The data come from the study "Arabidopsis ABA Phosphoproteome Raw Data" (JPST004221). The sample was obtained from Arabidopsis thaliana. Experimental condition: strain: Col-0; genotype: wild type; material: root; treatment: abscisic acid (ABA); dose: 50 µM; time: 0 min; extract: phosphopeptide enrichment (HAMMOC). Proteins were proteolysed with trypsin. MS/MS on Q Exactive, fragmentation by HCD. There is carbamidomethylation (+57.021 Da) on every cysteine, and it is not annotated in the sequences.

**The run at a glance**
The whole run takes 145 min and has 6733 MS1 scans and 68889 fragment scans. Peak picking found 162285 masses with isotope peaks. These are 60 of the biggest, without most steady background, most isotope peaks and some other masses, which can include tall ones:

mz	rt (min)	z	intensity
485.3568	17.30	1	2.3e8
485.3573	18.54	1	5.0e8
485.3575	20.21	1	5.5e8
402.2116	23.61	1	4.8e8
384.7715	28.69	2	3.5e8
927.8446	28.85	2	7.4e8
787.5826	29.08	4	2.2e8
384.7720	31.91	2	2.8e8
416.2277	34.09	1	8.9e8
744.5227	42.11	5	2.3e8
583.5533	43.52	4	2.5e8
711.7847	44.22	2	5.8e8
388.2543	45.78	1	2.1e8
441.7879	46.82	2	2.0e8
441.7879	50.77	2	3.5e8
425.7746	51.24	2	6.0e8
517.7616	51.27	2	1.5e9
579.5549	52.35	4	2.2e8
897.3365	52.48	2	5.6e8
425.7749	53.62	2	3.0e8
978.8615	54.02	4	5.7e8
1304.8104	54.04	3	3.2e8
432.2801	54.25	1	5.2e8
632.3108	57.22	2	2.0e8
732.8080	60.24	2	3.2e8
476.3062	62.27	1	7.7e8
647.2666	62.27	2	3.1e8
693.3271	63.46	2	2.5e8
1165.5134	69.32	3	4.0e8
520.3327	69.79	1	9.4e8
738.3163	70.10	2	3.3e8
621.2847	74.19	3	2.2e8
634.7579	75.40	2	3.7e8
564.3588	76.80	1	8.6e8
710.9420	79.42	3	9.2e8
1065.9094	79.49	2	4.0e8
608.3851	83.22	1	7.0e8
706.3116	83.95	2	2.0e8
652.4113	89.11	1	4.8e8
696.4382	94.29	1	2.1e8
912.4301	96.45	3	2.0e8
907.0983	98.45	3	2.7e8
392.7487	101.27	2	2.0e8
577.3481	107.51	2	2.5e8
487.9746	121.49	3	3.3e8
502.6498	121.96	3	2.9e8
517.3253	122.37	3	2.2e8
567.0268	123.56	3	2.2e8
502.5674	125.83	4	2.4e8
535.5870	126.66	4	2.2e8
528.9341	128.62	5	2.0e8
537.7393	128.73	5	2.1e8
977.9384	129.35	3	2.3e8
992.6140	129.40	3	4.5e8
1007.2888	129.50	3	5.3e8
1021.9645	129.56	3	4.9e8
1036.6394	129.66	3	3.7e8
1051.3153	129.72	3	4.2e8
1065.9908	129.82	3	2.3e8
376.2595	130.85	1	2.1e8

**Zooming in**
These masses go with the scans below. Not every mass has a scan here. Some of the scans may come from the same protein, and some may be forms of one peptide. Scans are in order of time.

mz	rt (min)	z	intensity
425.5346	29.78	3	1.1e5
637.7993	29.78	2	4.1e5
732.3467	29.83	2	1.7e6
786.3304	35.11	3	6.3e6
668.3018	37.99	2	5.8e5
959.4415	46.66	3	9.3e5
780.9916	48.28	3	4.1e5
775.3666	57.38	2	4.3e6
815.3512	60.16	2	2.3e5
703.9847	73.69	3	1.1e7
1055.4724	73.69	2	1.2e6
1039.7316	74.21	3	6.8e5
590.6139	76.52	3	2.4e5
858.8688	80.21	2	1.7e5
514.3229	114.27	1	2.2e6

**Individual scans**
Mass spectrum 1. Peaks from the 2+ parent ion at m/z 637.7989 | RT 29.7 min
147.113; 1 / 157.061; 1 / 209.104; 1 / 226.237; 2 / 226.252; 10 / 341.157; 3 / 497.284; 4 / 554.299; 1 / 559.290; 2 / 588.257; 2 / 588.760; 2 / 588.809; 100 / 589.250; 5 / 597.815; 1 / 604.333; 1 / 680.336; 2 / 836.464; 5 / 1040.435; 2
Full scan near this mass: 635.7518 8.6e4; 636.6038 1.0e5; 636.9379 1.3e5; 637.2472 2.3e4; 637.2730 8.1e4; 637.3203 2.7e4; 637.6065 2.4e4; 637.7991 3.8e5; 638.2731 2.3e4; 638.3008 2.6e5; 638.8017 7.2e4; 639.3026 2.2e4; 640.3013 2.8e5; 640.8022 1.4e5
Peptide call: S(ph)RDPLEPQPR, 90%
Protein: Kinesin like protein for actin based chloroplast movement 2 (KAC2, A0A1P8BDP7)
Interpreted peaks: prec-H3PO4 2+ 588.809; y7 836.464; y4 497.284; b3-H3PO4 341.157; b6-H3PO4 680.336; y9 2+ 554.299

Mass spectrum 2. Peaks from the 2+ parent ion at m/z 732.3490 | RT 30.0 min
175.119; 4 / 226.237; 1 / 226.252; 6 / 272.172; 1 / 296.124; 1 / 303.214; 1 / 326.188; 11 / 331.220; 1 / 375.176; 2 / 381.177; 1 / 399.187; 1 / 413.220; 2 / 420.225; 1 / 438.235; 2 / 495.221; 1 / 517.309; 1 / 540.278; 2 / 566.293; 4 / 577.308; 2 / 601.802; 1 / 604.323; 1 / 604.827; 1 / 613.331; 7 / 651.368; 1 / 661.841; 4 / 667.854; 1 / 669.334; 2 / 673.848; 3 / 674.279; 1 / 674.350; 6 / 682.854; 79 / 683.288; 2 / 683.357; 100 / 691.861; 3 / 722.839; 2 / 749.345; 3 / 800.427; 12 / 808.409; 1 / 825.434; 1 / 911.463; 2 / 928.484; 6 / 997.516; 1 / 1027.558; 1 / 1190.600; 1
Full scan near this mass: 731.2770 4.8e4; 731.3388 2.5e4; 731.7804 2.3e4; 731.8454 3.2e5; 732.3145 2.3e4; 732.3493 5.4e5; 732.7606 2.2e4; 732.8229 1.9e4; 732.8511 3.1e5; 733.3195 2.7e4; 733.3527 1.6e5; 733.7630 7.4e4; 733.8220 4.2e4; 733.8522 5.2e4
Peptide call: AS(ph)PTVQPADVDRK, 95%
Protein: Kinesin like protein for actin based chloroplast movement 2 (KAC2, A0A1P8BDP7)
Interpreted peaks: prec-H3PO4 2+ 683.357; y7 800.427; y11 2+ 613.331; y8 928.484; b6-H3PO4 566.293; b5-H3PO4 438.235; y8-NH3 911.463; y4 517.309; y9 1027.558; y11-H2O 2+ isotope 604.827; y11-H2O 2+ 604.323; y2 303.214

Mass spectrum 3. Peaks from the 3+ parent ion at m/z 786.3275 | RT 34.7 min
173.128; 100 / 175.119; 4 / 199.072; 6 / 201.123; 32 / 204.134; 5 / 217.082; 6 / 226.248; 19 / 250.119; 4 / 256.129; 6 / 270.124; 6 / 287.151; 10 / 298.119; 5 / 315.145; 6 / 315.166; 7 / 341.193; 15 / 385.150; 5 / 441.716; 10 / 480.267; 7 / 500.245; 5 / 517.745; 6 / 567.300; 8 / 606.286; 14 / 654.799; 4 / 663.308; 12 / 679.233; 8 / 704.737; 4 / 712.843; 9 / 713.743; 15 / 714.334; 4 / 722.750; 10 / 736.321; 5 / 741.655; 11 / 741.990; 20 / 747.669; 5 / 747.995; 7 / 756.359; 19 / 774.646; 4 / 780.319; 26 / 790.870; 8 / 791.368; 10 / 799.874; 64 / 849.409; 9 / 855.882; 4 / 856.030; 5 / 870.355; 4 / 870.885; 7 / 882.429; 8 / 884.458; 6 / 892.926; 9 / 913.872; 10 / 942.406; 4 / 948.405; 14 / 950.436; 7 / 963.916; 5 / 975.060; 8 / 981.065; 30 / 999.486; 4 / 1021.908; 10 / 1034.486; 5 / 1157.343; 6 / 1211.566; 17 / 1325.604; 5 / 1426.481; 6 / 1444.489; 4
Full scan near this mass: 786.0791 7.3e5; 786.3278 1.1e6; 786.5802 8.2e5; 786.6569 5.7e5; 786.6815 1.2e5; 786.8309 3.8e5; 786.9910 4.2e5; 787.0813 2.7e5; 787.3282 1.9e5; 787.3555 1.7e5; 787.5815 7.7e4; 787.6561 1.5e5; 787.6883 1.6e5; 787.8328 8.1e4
Peptide call: QWSESSNSTEATS(ph)PAM(ox)SPAHR, 60%; alternatively QWSESSNSTEAT(ph)SPAM(ox)SPAHR, 10%; alternatively QWSESS(ph)NSTEATSPAM(ox)SPAHR, 5%; alternatively QWSESSNS(ph)TEATSPAM(ox)SPAHR, 5%
The peaks do not settle the modification site.
Protein: Coiled-coil domain-containing protein SCD2 (SCD2, Q8RWD5)
Interpreted peaks, assuming the first: prec-H2O 3+ 780.319; y19 2+ 1021.908; y17 2+ 913.872; a2 287.151; y8 2+ 441.716; y8 882.429; y5 567.300; y4 480.267; b2 315.145; b2-NH3 298.119; b3-NH3 385.150; y16 2+ 870.355; y1 175.119; y6 714.334

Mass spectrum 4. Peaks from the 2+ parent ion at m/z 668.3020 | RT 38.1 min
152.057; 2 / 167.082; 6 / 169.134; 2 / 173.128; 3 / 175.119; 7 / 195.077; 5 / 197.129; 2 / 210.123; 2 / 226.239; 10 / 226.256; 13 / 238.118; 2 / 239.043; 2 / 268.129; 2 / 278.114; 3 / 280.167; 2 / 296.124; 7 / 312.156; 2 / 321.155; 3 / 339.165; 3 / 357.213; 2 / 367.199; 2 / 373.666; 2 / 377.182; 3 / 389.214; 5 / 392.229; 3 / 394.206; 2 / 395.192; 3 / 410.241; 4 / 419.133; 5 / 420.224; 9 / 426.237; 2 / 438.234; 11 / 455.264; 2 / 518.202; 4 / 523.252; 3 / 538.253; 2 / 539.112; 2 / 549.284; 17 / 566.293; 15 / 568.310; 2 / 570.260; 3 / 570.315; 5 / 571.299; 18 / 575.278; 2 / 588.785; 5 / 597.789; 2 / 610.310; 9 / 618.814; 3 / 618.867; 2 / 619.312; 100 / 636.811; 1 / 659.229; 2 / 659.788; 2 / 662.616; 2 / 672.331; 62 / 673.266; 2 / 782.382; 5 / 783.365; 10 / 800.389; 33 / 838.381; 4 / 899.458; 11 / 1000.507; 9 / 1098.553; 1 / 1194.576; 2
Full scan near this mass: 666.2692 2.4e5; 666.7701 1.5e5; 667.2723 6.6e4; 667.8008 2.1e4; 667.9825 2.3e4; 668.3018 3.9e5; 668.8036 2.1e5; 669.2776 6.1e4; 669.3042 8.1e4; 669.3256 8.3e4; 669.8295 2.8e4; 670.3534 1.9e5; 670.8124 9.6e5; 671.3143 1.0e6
Relative to scan 2, this peptide measures about 128.09 Da lighter. Shifted by that mass: that scan's y2 to 175.119 (y1 here), y4 to 389.214 (y3 here), y7 to 672.331 (y6 here), y8 to 800.389 (y7 here), y9 to 899.458 (y8 here).
Peptide call: AS(ph)PTVQPADVDR, 99%
Protein: Kinesin like protein for actin based chloroplast movement 2 (KAC2, A0A1P8BDP7)
Interpreted peaks: prec-H3PO4 2+ 619.312; y6 672.331; y7 800.389; y10 2+ 549.284; b6-H3PO4 566.293; b5-H3PO4 438.234; y8 899.458; y7-NH3 783.365; y9 1000.507; y1 175.119; y7-H2O 782.382; y3 389.214; b4-H2O 419.133; b5-H2O 518.202; b4-H3PO4 339.165; y5 575.278; b3-H3PO4 238.118; prec-NH3 2+ 659.788; b2 239.043; int. PTVQ 426.237

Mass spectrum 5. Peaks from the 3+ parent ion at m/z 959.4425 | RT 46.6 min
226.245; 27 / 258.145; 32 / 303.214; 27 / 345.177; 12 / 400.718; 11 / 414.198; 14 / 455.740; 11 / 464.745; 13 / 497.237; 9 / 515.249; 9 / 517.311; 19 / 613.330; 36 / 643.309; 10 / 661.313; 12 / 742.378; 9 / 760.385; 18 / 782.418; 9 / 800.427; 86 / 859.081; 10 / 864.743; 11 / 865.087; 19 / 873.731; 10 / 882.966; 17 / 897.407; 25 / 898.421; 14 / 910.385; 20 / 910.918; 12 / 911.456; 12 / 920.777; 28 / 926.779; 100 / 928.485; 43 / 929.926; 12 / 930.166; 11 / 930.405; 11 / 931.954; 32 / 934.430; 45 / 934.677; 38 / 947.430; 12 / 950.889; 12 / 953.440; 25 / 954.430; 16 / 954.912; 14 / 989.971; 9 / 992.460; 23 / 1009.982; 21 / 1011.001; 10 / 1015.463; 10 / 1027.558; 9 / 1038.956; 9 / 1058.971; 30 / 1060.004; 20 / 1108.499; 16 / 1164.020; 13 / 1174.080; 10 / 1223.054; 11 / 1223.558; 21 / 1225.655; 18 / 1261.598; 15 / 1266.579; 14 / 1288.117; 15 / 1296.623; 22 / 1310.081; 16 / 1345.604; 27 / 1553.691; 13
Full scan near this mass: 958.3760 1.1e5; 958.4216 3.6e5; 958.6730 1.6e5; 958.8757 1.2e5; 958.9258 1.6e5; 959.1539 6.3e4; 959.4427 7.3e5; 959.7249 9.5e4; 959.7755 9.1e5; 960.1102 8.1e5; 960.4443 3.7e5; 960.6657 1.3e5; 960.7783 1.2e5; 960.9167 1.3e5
Relative to scan 2, this peptide measures about 1412.62 Da heavier. Shared peaks include that scan's y2, y4, y7, y8, y9 and y11 2+.
Peptide call: SVASSTQVSS(ph)PSSKAS(ph)PTVQPADVDRK, 75%; alternatively SVASSTQVSS(ph)PSS(ph)KASPTVQPADVDRK, 10%; alternatively SVASSTQVSS(ph)PS(ph)SKASPTVQPADVDRK, 5%
The peaks do not settle the modification site.
Protein: Kinesin like protein for actin based chloroplast movement 2 (KAC2, A0A1P8BDP7)
Interpreted peaks, assuming the first: prec-H3PO4 3+ 926.779; y7 800.427; y8 928.485; y11 2+ 613.330; y17 2+ 931.954; b3 258.145; y19 2+ 1058.971; y25 2+ 1345.604; y2 303.214; prec-H2O 3+ 953.440; y25 3+ 897.407; y25-H3PO4 2+ 1296.623; y22 2+ isotope 1223.558; y19-H3PO4 2+ 1009.982; y4 517.311; y11 1225.655; b8 760.385; y17-H3PO4 2+ 882.966; y20 2+ 1108.499; y24 2+ 1310.081; b5-H2O 414.198; y23 2+ 1266.579; y8 2+ 464.745; y21-NH3 2+ 1164.020; b16-H3PO4 1553.691; y8-NH3 911.456; b7 661.313; b4 345.177; y22 2+ 1223.054; y8-H2O 2+ 455.740; y7 2+ 400.718; y18 2+ 1015.463; b7-H2O 643.309; y22-H3PO4 2+ 1174.080; y24 3+ 873.731; b6-H2O 515.249; y7-H2O 782.418; b20 2+ 1038.956; y9 1027.558; b8-H2O 742.378; b20-H3PO4 2+ 989.971

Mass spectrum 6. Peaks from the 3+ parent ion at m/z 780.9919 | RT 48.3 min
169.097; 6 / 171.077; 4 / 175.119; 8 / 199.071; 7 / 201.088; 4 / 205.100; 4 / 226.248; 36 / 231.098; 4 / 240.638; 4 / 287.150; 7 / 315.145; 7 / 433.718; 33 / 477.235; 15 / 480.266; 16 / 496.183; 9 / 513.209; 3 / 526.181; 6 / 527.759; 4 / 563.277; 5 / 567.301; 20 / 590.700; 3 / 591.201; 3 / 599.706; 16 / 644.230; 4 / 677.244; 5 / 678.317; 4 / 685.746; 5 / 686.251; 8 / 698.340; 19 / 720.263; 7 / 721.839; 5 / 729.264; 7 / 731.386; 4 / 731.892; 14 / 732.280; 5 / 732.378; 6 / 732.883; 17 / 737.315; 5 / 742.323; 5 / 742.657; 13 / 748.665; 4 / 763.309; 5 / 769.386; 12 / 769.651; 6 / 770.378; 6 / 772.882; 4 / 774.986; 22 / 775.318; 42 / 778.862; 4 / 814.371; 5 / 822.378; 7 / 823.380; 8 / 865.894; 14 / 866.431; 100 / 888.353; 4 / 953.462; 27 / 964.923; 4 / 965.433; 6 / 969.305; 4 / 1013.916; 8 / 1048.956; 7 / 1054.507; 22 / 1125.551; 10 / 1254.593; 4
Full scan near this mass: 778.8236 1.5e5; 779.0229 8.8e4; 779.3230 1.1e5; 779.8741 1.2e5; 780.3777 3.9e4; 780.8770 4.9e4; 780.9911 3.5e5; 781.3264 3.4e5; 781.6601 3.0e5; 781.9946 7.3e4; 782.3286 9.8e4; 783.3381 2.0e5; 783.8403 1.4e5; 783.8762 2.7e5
Peptide call: QWS(ph)ESSNSTEATSPAMSPAHR, 95%
Protein: Coiled-coil domain-containing protein SCD2 (SCD2, Q8RWD5)
Interpreted peaks: y8 866.431; prec-NH3 3+ 775.318; y8 2+ 433.718; y9 953.462; prec-H2O 3+ 774.986; y10 1054.507; y5 567.301; y6 698.340; y4 480.266; y9 2+ 477.235; y17 2+ 865.894; y7 769.386; y11 1125.551; y19 2+ 1013.916; y1 175.119; a2 287.150; b2 315.145; y16 2+ 822.378; y19-H3PO4 2+ isotope 965.433; int. PA 169.097; y11 2+ 563.277; y14 2+ 721.839; b8-H3PO4 888.353; y19-H3PO4 2+ 964.923; y4 2+ 240.638; y15 2+ 778.862; y10 2+ 527.759; b8-NH3 969.305; int. TE 231.098; int. EA 201.088; y13 2+ 678.317; y12 1254.593; b4-H3PO4 513.209

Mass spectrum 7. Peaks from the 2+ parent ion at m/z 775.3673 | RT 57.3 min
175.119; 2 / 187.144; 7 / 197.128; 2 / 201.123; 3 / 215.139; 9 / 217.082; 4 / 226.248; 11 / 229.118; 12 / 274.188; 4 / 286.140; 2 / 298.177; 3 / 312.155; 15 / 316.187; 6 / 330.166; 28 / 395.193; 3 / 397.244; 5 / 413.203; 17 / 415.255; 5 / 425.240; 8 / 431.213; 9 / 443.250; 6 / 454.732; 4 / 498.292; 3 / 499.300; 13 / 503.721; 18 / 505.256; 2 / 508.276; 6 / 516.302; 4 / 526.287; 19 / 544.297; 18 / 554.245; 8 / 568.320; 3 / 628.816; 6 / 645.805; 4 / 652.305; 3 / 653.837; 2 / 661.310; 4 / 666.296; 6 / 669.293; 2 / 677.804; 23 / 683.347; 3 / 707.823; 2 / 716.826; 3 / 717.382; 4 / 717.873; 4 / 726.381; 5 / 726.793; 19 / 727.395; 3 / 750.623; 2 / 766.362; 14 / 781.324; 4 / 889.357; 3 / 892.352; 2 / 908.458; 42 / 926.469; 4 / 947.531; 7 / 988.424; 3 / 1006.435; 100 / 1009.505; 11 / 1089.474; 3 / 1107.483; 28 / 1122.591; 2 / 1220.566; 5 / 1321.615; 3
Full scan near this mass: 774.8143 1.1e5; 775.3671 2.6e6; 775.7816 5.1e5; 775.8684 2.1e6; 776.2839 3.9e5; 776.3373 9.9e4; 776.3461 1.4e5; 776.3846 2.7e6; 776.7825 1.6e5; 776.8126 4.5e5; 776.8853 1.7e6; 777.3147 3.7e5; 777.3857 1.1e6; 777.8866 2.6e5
Peptide call: IDTLTPQDS(ph)PQRV, 99%
Protein: tRNA-dihydrouridine(16/17) synthase [NAD(P)(+)] (At5g67220, A0A178U7R5)
Interpreted peaks: y8 1006.435; y8-H3PO4 908.458; b3 330.166; y9 1107.483; b5-H2O 526.287; b5 544.297; y8 2+ 503.721; b3-H2O 312.155; prec-H2O 2+ 766.362; y4 499.300; b2 229.118; y9-H3PO4 1009.505; int. TL 215.139; int. DTLT 431.213; y9 2+ 554.245; b4-H2O 425.240; int. TL-CO 187.144; b4 443.250; y5 666.296; int. TLT 316.187; prec-H3PO4 2+ 726.381; y10 1220.566; a4 415.255; y2 274.188; int. DT 217.082; a5 516.302; y6 781.324; y11 2+ 661.310; y8-H3PO4 2+ 454.732; y9-H2O 1089.474; y8-H2O 988.424; y5-H3PO4 568.320; y11-H2O 2+ 652.305; int. TLT-H2O 298.177; y11 1321.615; y6-H3PO4 683.347; b12 2+ 716.826; a2 201.123; y7-NH3 892.352; b12-H2O 2+ 707.823; y9-H3PO4 2+ 505.256; int. TL-H2O 197.128; y10-H3PO4 1122.591

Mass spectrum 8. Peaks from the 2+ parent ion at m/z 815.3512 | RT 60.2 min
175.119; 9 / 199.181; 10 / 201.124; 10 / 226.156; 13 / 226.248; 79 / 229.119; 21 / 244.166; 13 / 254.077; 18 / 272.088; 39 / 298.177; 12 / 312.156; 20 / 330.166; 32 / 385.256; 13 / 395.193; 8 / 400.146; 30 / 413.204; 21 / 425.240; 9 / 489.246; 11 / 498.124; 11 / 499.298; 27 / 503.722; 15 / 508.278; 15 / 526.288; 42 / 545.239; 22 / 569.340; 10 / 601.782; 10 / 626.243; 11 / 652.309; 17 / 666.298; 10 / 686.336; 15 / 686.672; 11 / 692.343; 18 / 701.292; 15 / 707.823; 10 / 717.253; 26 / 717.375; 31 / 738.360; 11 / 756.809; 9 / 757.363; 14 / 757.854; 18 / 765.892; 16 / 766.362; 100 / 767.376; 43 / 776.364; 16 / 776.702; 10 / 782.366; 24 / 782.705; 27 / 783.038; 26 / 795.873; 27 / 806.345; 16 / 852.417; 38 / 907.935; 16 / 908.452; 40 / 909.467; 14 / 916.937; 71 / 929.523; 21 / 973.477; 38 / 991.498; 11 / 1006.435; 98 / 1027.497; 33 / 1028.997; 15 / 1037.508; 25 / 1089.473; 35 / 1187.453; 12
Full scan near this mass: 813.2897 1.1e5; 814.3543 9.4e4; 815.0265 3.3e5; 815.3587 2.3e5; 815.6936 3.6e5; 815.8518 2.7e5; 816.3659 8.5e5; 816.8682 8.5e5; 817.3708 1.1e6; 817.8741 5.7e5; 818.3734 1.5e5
Against scan 7, the neutral mass is about 79.97 Da heavier. The peaks in common include that scan's b2, b3, y4, y5, y8 and y8 2+. Moved by the same mass, divided by the ion's charge: scan 7's b12 2+ to 756.809, y9 to 1187.453, y11 2+ to 701.292.
Peptide call: IDTLT(ph)PQDS(ph)PQRV, 99%
Protein: tRNA-dihydrouridine(16/17) synthase [NAD(P)(+)] (At5g67220, A0A178U7R5)
Interpreted peaks: prec-H3PO4 2+ 766.362; y8 1006.435; b5-H3PO4 526.288; y8-H3PO4 908.452; y9-H3PO4 1089.473; b3 330.166; y4 499.298; y9-H3PO4 2+ 545.239; b2 229.119; b3-H2O 312.156; y11-H3PO4 2+ 652.309; prec-H2O 2+ 806.345; y8 2+ 503.722; y11 2+ 701.292; y9 1187.453; a2 201.124; y10-H3PO4 2+ 601.782; y5 666.298; b12-H3PO4 2+ 707.823; b4-H2O 425.240; b12 2+ 756.809

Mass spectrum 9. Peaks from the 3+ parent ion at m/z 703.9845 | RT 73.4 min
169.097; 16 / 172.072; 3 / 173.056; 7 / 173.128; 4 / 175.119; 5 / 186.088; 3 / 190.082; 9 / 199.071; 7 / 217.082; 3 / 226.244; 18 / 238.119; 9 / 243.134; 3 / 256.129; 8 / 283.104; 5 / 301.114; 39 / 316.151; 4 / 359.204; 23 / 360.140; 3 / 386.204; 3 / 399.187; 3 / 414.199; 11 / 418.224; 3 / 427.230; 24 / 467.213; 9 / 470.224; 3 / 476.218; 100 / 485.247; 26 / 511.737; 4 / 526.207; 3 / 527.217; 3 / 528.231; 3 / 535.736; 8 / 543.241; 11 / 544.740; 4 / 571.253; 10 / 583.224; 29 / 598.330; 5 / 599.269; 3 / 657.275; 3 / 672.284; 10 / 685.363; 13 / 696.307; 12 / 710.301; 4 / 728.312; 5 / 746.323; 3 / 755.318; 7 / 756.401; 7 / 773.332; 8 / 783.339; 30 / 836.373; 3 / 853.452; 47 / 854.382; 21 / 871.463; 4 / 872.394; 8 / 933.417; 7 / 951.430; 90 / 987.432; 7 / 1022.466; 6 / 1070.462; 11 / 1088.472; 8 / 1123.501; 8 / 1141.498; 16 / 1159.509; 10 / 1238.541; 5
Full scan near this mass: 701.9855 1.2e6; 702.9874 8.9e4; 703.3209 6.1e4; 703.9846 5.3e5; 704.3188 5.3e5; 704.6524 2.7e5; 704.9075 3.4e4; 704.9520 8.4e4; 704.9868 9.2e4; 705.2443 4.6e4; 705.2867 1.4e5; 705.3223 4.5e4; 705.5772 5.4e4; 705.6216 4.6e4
Peptide call: DGQIEETVDTAPASLGS(ph)PSR, 99%
Protein: tRNA-dihydrouridine(16/17) synthase [NAD(P)(+)] (At5g67220, A0A178U7R5)
Interpreted peaks: y9 2+ 476.218; y9 951.430; y9-H3PO4 853.452; b3 301.114; y7 783.339; y5 583.224; y5-H3PO4 485.247; y9-H3PO4 2+ 427.230; y3 359.204; y8 854.382; int. AP 169.097; b11-H2O 1141.498; y7-H3PO4 685.363; y6 696.307; b10-H2O 1070.462; b4 414.199; b5 543.241; b11 1159.509; b6 672.284; y9-H2O 2+ 467.213; int. PAS-H2O 238.119; int. PAS 256.129; b8 872.394; b10 1088.472; b7 773.332; y8-H3PO4 756.401; b7-H2O 755.318; int. DT-H2O 199.071; b2 173.056; y9-H2O 933.417; b9 987.432; y10 1022.466; b3-H2O 283.104; y12 1238.541; y6-H3PO4 598.330; y1 175.119; y10 2+ 511.737; int. TVD 316.151; int. IE 243.134; y8-H2O 836.373; a4 386.204; int. GQ 186.088; int. DT 217.082; y4 526.207; int. EET 360.140

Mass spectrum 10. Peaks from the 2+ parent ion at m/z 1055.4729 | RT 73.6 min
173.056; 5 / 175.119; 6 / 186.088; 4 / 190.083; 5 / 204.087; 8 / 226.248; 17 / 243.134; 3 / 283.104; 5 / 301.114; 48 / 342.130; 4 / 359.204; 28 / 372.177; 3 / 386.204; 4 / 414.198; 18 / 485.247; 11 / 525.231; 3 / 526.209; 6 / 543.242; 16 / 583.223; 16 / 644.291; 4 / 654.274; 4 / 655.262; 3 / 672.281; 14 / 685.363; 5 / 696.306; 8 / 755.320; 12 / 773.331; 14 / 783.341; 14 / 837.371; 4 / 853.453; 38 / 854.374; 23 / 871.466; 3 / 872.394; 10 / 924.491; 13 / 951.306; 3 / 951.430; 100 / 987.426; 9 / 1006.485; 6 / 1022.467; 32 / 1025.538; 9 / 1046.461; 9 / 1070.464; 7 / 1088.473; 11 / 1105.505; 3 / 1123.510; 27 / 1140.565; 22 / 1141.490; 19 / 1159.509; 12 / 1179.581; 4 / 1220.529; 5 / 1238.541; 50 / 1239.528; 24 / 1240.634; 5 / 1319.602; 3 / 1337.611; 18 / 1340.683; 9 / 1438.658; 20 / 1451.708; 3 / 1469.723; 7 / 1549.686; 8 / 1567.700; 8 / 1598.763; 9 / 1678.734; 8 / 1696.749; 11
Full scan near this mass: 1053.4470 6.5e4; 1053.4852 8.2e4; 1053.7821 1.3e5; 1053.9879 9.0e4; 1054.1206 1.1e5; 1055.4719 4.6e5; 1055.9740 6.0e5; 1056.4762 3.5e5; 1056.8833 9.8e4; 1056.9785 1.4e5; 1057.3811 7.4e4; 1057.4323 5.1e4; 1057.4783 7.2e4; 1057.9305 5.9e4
Same neutral mass as scan 9, in a different charge state and at about the same time. Recurring here: that scan's y3, y5, y6, y7, y8, y9, y10 and y12.
Peptide call: DGQIEETVDTAPASLGS(ph)PSR, 98%
Protein: tRNA-dihydrouridine(16/17) synthase [NAD(P)(+)] (At5g67220, A0A178U7R5)
Interpreted peaks: y9 951.430; y12 1238.541; b3 301.114; y9-H3PO4 853.453; y10 1022.467; y3 359.204; y11 1123.510; b12-NH3 1239.528; y8 854.374; y12-H3PO4 1140.565; y14 1438.658; b4 414.198; y13 1337.611; y5 583.223; b5 543.242; b7 773.331; b6 672.281; y7 783.341; y10-H3PO4 924.491; b7-H2O 755.320; b11 1159.509; b10 1088.473; y16 1696.749; y5-H3PO4 485.247; b8 872.394; y16-H3PO4 1598.763; y11-H3PO4 1025.538; prec-H2O 2+ 1046.461; b9 987.426; y14-H3PO4 1340.683; y15 1567.700; y6 696.306; y16-H2O 1678.734; y15-H2O 1549.686; y15-H3PO4 1469.723; b10-H2O 1070.464; prec-H3PO4 2+ 1006.485; y1 175.119; b3-H2O 283.104; y7-H3PO4 685.363; b2 173.056; y12-H2O 1220.529; a4 386.204; int. GQ 186.088; a6 644.291; b6-H2O 654.274; int. IE 243.134; int. IEE 372.177; b6-NH3 655.262; y11-H2O 1105.505; y13-H2O 1319.602; b5-H2O 525.231

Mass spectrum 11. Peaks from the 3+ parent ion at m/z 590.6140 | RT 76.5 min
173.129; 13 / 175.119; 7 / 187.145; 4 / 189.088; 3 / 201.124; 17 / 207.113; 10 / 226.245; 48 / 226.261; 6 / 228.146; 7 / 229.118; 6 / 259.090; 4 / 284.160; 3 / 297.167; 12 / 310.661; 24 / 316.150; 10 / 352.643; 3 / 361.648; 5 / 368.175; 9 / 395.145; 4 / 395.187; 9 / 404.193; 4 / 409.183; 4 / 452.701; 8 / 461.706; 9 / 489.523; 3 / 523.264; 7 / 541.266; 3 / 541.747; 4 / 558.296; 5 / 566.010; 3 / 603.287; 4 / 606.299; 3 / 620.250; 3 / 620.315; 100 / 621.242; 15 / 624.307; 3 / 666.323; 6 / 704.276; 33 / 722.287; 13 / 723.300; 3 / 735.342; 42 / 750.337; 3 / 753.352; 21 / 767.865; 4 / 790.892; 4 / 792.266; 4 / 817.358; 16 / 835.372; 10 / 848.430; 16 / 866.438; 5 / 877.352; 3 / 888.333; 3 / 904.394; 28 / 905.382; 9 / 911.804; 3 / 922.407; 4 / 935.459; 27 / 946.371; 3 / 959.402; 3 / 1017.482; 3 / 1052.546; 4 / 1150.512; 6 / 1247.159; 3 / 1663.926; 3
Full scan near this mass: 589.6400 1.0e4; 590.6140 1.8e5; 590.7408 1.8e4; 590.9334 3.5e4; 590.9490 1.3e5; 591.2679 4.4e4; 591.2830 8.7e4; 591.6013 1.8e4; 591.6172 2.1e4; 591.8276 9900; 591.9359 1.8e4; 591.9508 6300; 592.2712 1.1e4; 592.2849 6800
Peptide call: RAS(ph)PETISLDPNSFR, 99%
Protein: Chaperone DnaJ-domain superfamily protein (C24_LOCUS2979, A0A5S9WG25)
Interpreted peaks: y5 620.315; y6 735.342; b6-H2O 704.276; b8-H2O 904.394; y8 935.459; y5 2+ 310.661; int. IS 201.124; b7-H2O 817.358; y7 848.430; b5 621.242; b6 722.287; int. IS-CO 173.129; b3-H3PO4 297.167; int. SLD 316.150; b7 835.372; y6 2+ 368.175; b8-NH3 905.382; b8 2+ 461.706; b8-H2O 2+ 452.701; y4 523.264; b2 228.146; y1 175.119; int. LD 229.118; b10 1150.512; b6 2+ 361.648; y5-NH3 603.287; b7-H2O 2+ 409.183; b8 922.407; b10-H3PO4 1052.546; b3 395.145; b6-H3PO4 624.307; b6-H2O 2+ 352.643; b9-H2O 1017.482

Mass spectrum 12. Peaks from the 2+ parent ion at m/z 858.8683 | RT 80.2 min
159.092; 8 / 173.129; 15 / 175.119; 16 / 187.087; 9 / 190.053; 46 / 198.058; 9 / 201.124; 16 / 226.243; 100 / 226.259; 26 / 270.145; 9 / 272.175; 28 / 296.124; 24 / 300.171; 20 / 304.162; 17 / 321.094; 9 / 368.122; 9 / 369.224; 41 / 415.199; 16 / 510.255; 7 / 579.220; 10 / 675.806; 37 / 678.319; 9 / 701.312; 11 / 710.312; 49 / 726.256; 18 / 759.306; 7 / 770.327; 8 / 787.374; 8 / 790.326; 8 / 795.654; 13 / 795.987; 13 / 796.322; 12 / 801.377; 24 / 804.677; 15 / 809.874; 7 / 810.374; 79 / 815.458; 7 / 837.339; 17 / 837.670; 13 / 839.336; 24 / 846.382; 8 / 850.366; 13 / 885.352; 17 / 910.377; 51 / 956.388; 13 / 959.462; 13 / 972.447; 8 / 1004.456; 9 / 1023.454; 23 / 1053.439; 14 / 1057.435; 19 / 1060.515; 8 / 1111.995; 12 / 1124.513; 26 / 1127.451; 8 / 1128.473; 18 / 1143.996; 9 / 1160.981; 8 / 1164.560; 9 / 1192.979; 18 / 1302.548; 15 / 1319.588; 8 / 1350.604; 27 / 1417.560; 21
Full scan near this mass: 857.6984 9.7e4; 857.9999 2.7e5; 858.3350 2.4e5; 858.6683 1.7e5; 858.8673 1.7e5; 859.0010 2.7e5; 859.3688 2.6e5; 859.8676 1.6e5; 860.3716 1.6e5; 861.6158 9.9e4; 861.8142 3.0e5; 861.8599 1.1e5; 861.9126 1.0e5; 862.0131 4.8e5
Peptide call: LWDSSATADFSS(ph)PPR, 85%; alternatively LWDSSATADFS(ph)SPPR, 10%
The peaks do not settle the modification site.
Protein: Uncharacterized protein AT4g12070 (F16J13.140, Q9SZ72)
Interpreted peaks, assuming the first: y3 369.224; y2 272.175; y13 1417.560; b2 300.171; y9 1057.435; y10 1128.473; y7 885.352; b3 415.199; y1 175.119; y12 1302.548; y9-H3PO4 959.462; y8 956.388; y13-H3PO4 1319.588; W immonium 159.092; y7-H3PO4 787.374; y6 770.327; prec-H3PO4 2+ 809.874

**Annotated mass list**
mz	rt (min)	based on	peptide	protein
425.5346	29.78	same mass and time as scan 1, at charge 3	S(ph)RDPLEPQPR	KAC2
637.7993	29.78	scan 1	S(ph)RDPLEPQPR	KAC2
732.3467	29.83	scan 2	AS(ph)PTVQPADVDRK	KAC2
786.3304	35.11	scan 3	QWSESSNSTEATS(ph)PAM(ox)SPAHR (site uncertain)	SCD2
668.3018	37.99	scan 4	AS(ph)PTVQPADVDR	KAC2
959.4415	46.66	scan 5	SVASSTQVSS(ph)PSSKAS(ph)PTVQPADVDRK (site uncertain)	KAC2
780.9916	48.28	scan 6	QWS(ph)ESSNSTEATSPAMSPAHR	SCD2
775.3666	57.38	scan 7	IDTLTPQDS(ph)PQRV	tRNA-dihydrouridine(16/17) synthase [NAD(P)(+)] (A0A178U7R5)
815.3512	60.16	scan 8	IDTLT(ph)PQDS(ph)PQRV	tRNA-dihydrouridine(16/17) synthase [NAD(P)(+)] (A0A178U7R5)
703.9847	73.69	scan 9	DGQIEETVDTAPASLGS(ph)PSR	tRNA-dihydrouridine(16/17) synthase [NAD(P)(+)] (A0A178U7R5)
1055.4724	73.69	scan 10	DGQIEETVDTAPASLGS(ph)PSR	tRNA-dihydrouridine(16/17) synthase [NAD(P)(+)] (A0A178U7R5)
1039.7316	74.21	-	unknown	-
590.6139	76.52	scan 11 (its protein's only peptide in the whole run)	RAS(ph)PETISLDPNSFR	Chaperone DnaJ-domain superfamily protein (A0A5S9WG25) (rests on one peptide)
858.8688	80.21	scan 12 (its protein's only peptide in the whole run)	LWDSSATADFSS(ph)PPR (site uncertain)	F16J13.140 (rests on one peptide)
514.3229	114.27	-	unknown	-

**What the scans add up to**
- Scans 1, 2, 4 and 5: 4 peptides of Kinesin like protein for actin based chloroplast movement 2 (KAC2, A0A1P8BDP7). These scans cover residues 603-612 and 656-682 of its 1274 residues.
- Scans 7, 8, 9 and 10: 2 peptides of tRNA-dihydrouridine(16/17) synthase [NAD(P)(+)] (At5g67220, A0A178U7R5). These scans cover residues 48-67 and 411-423 of its 423 residues.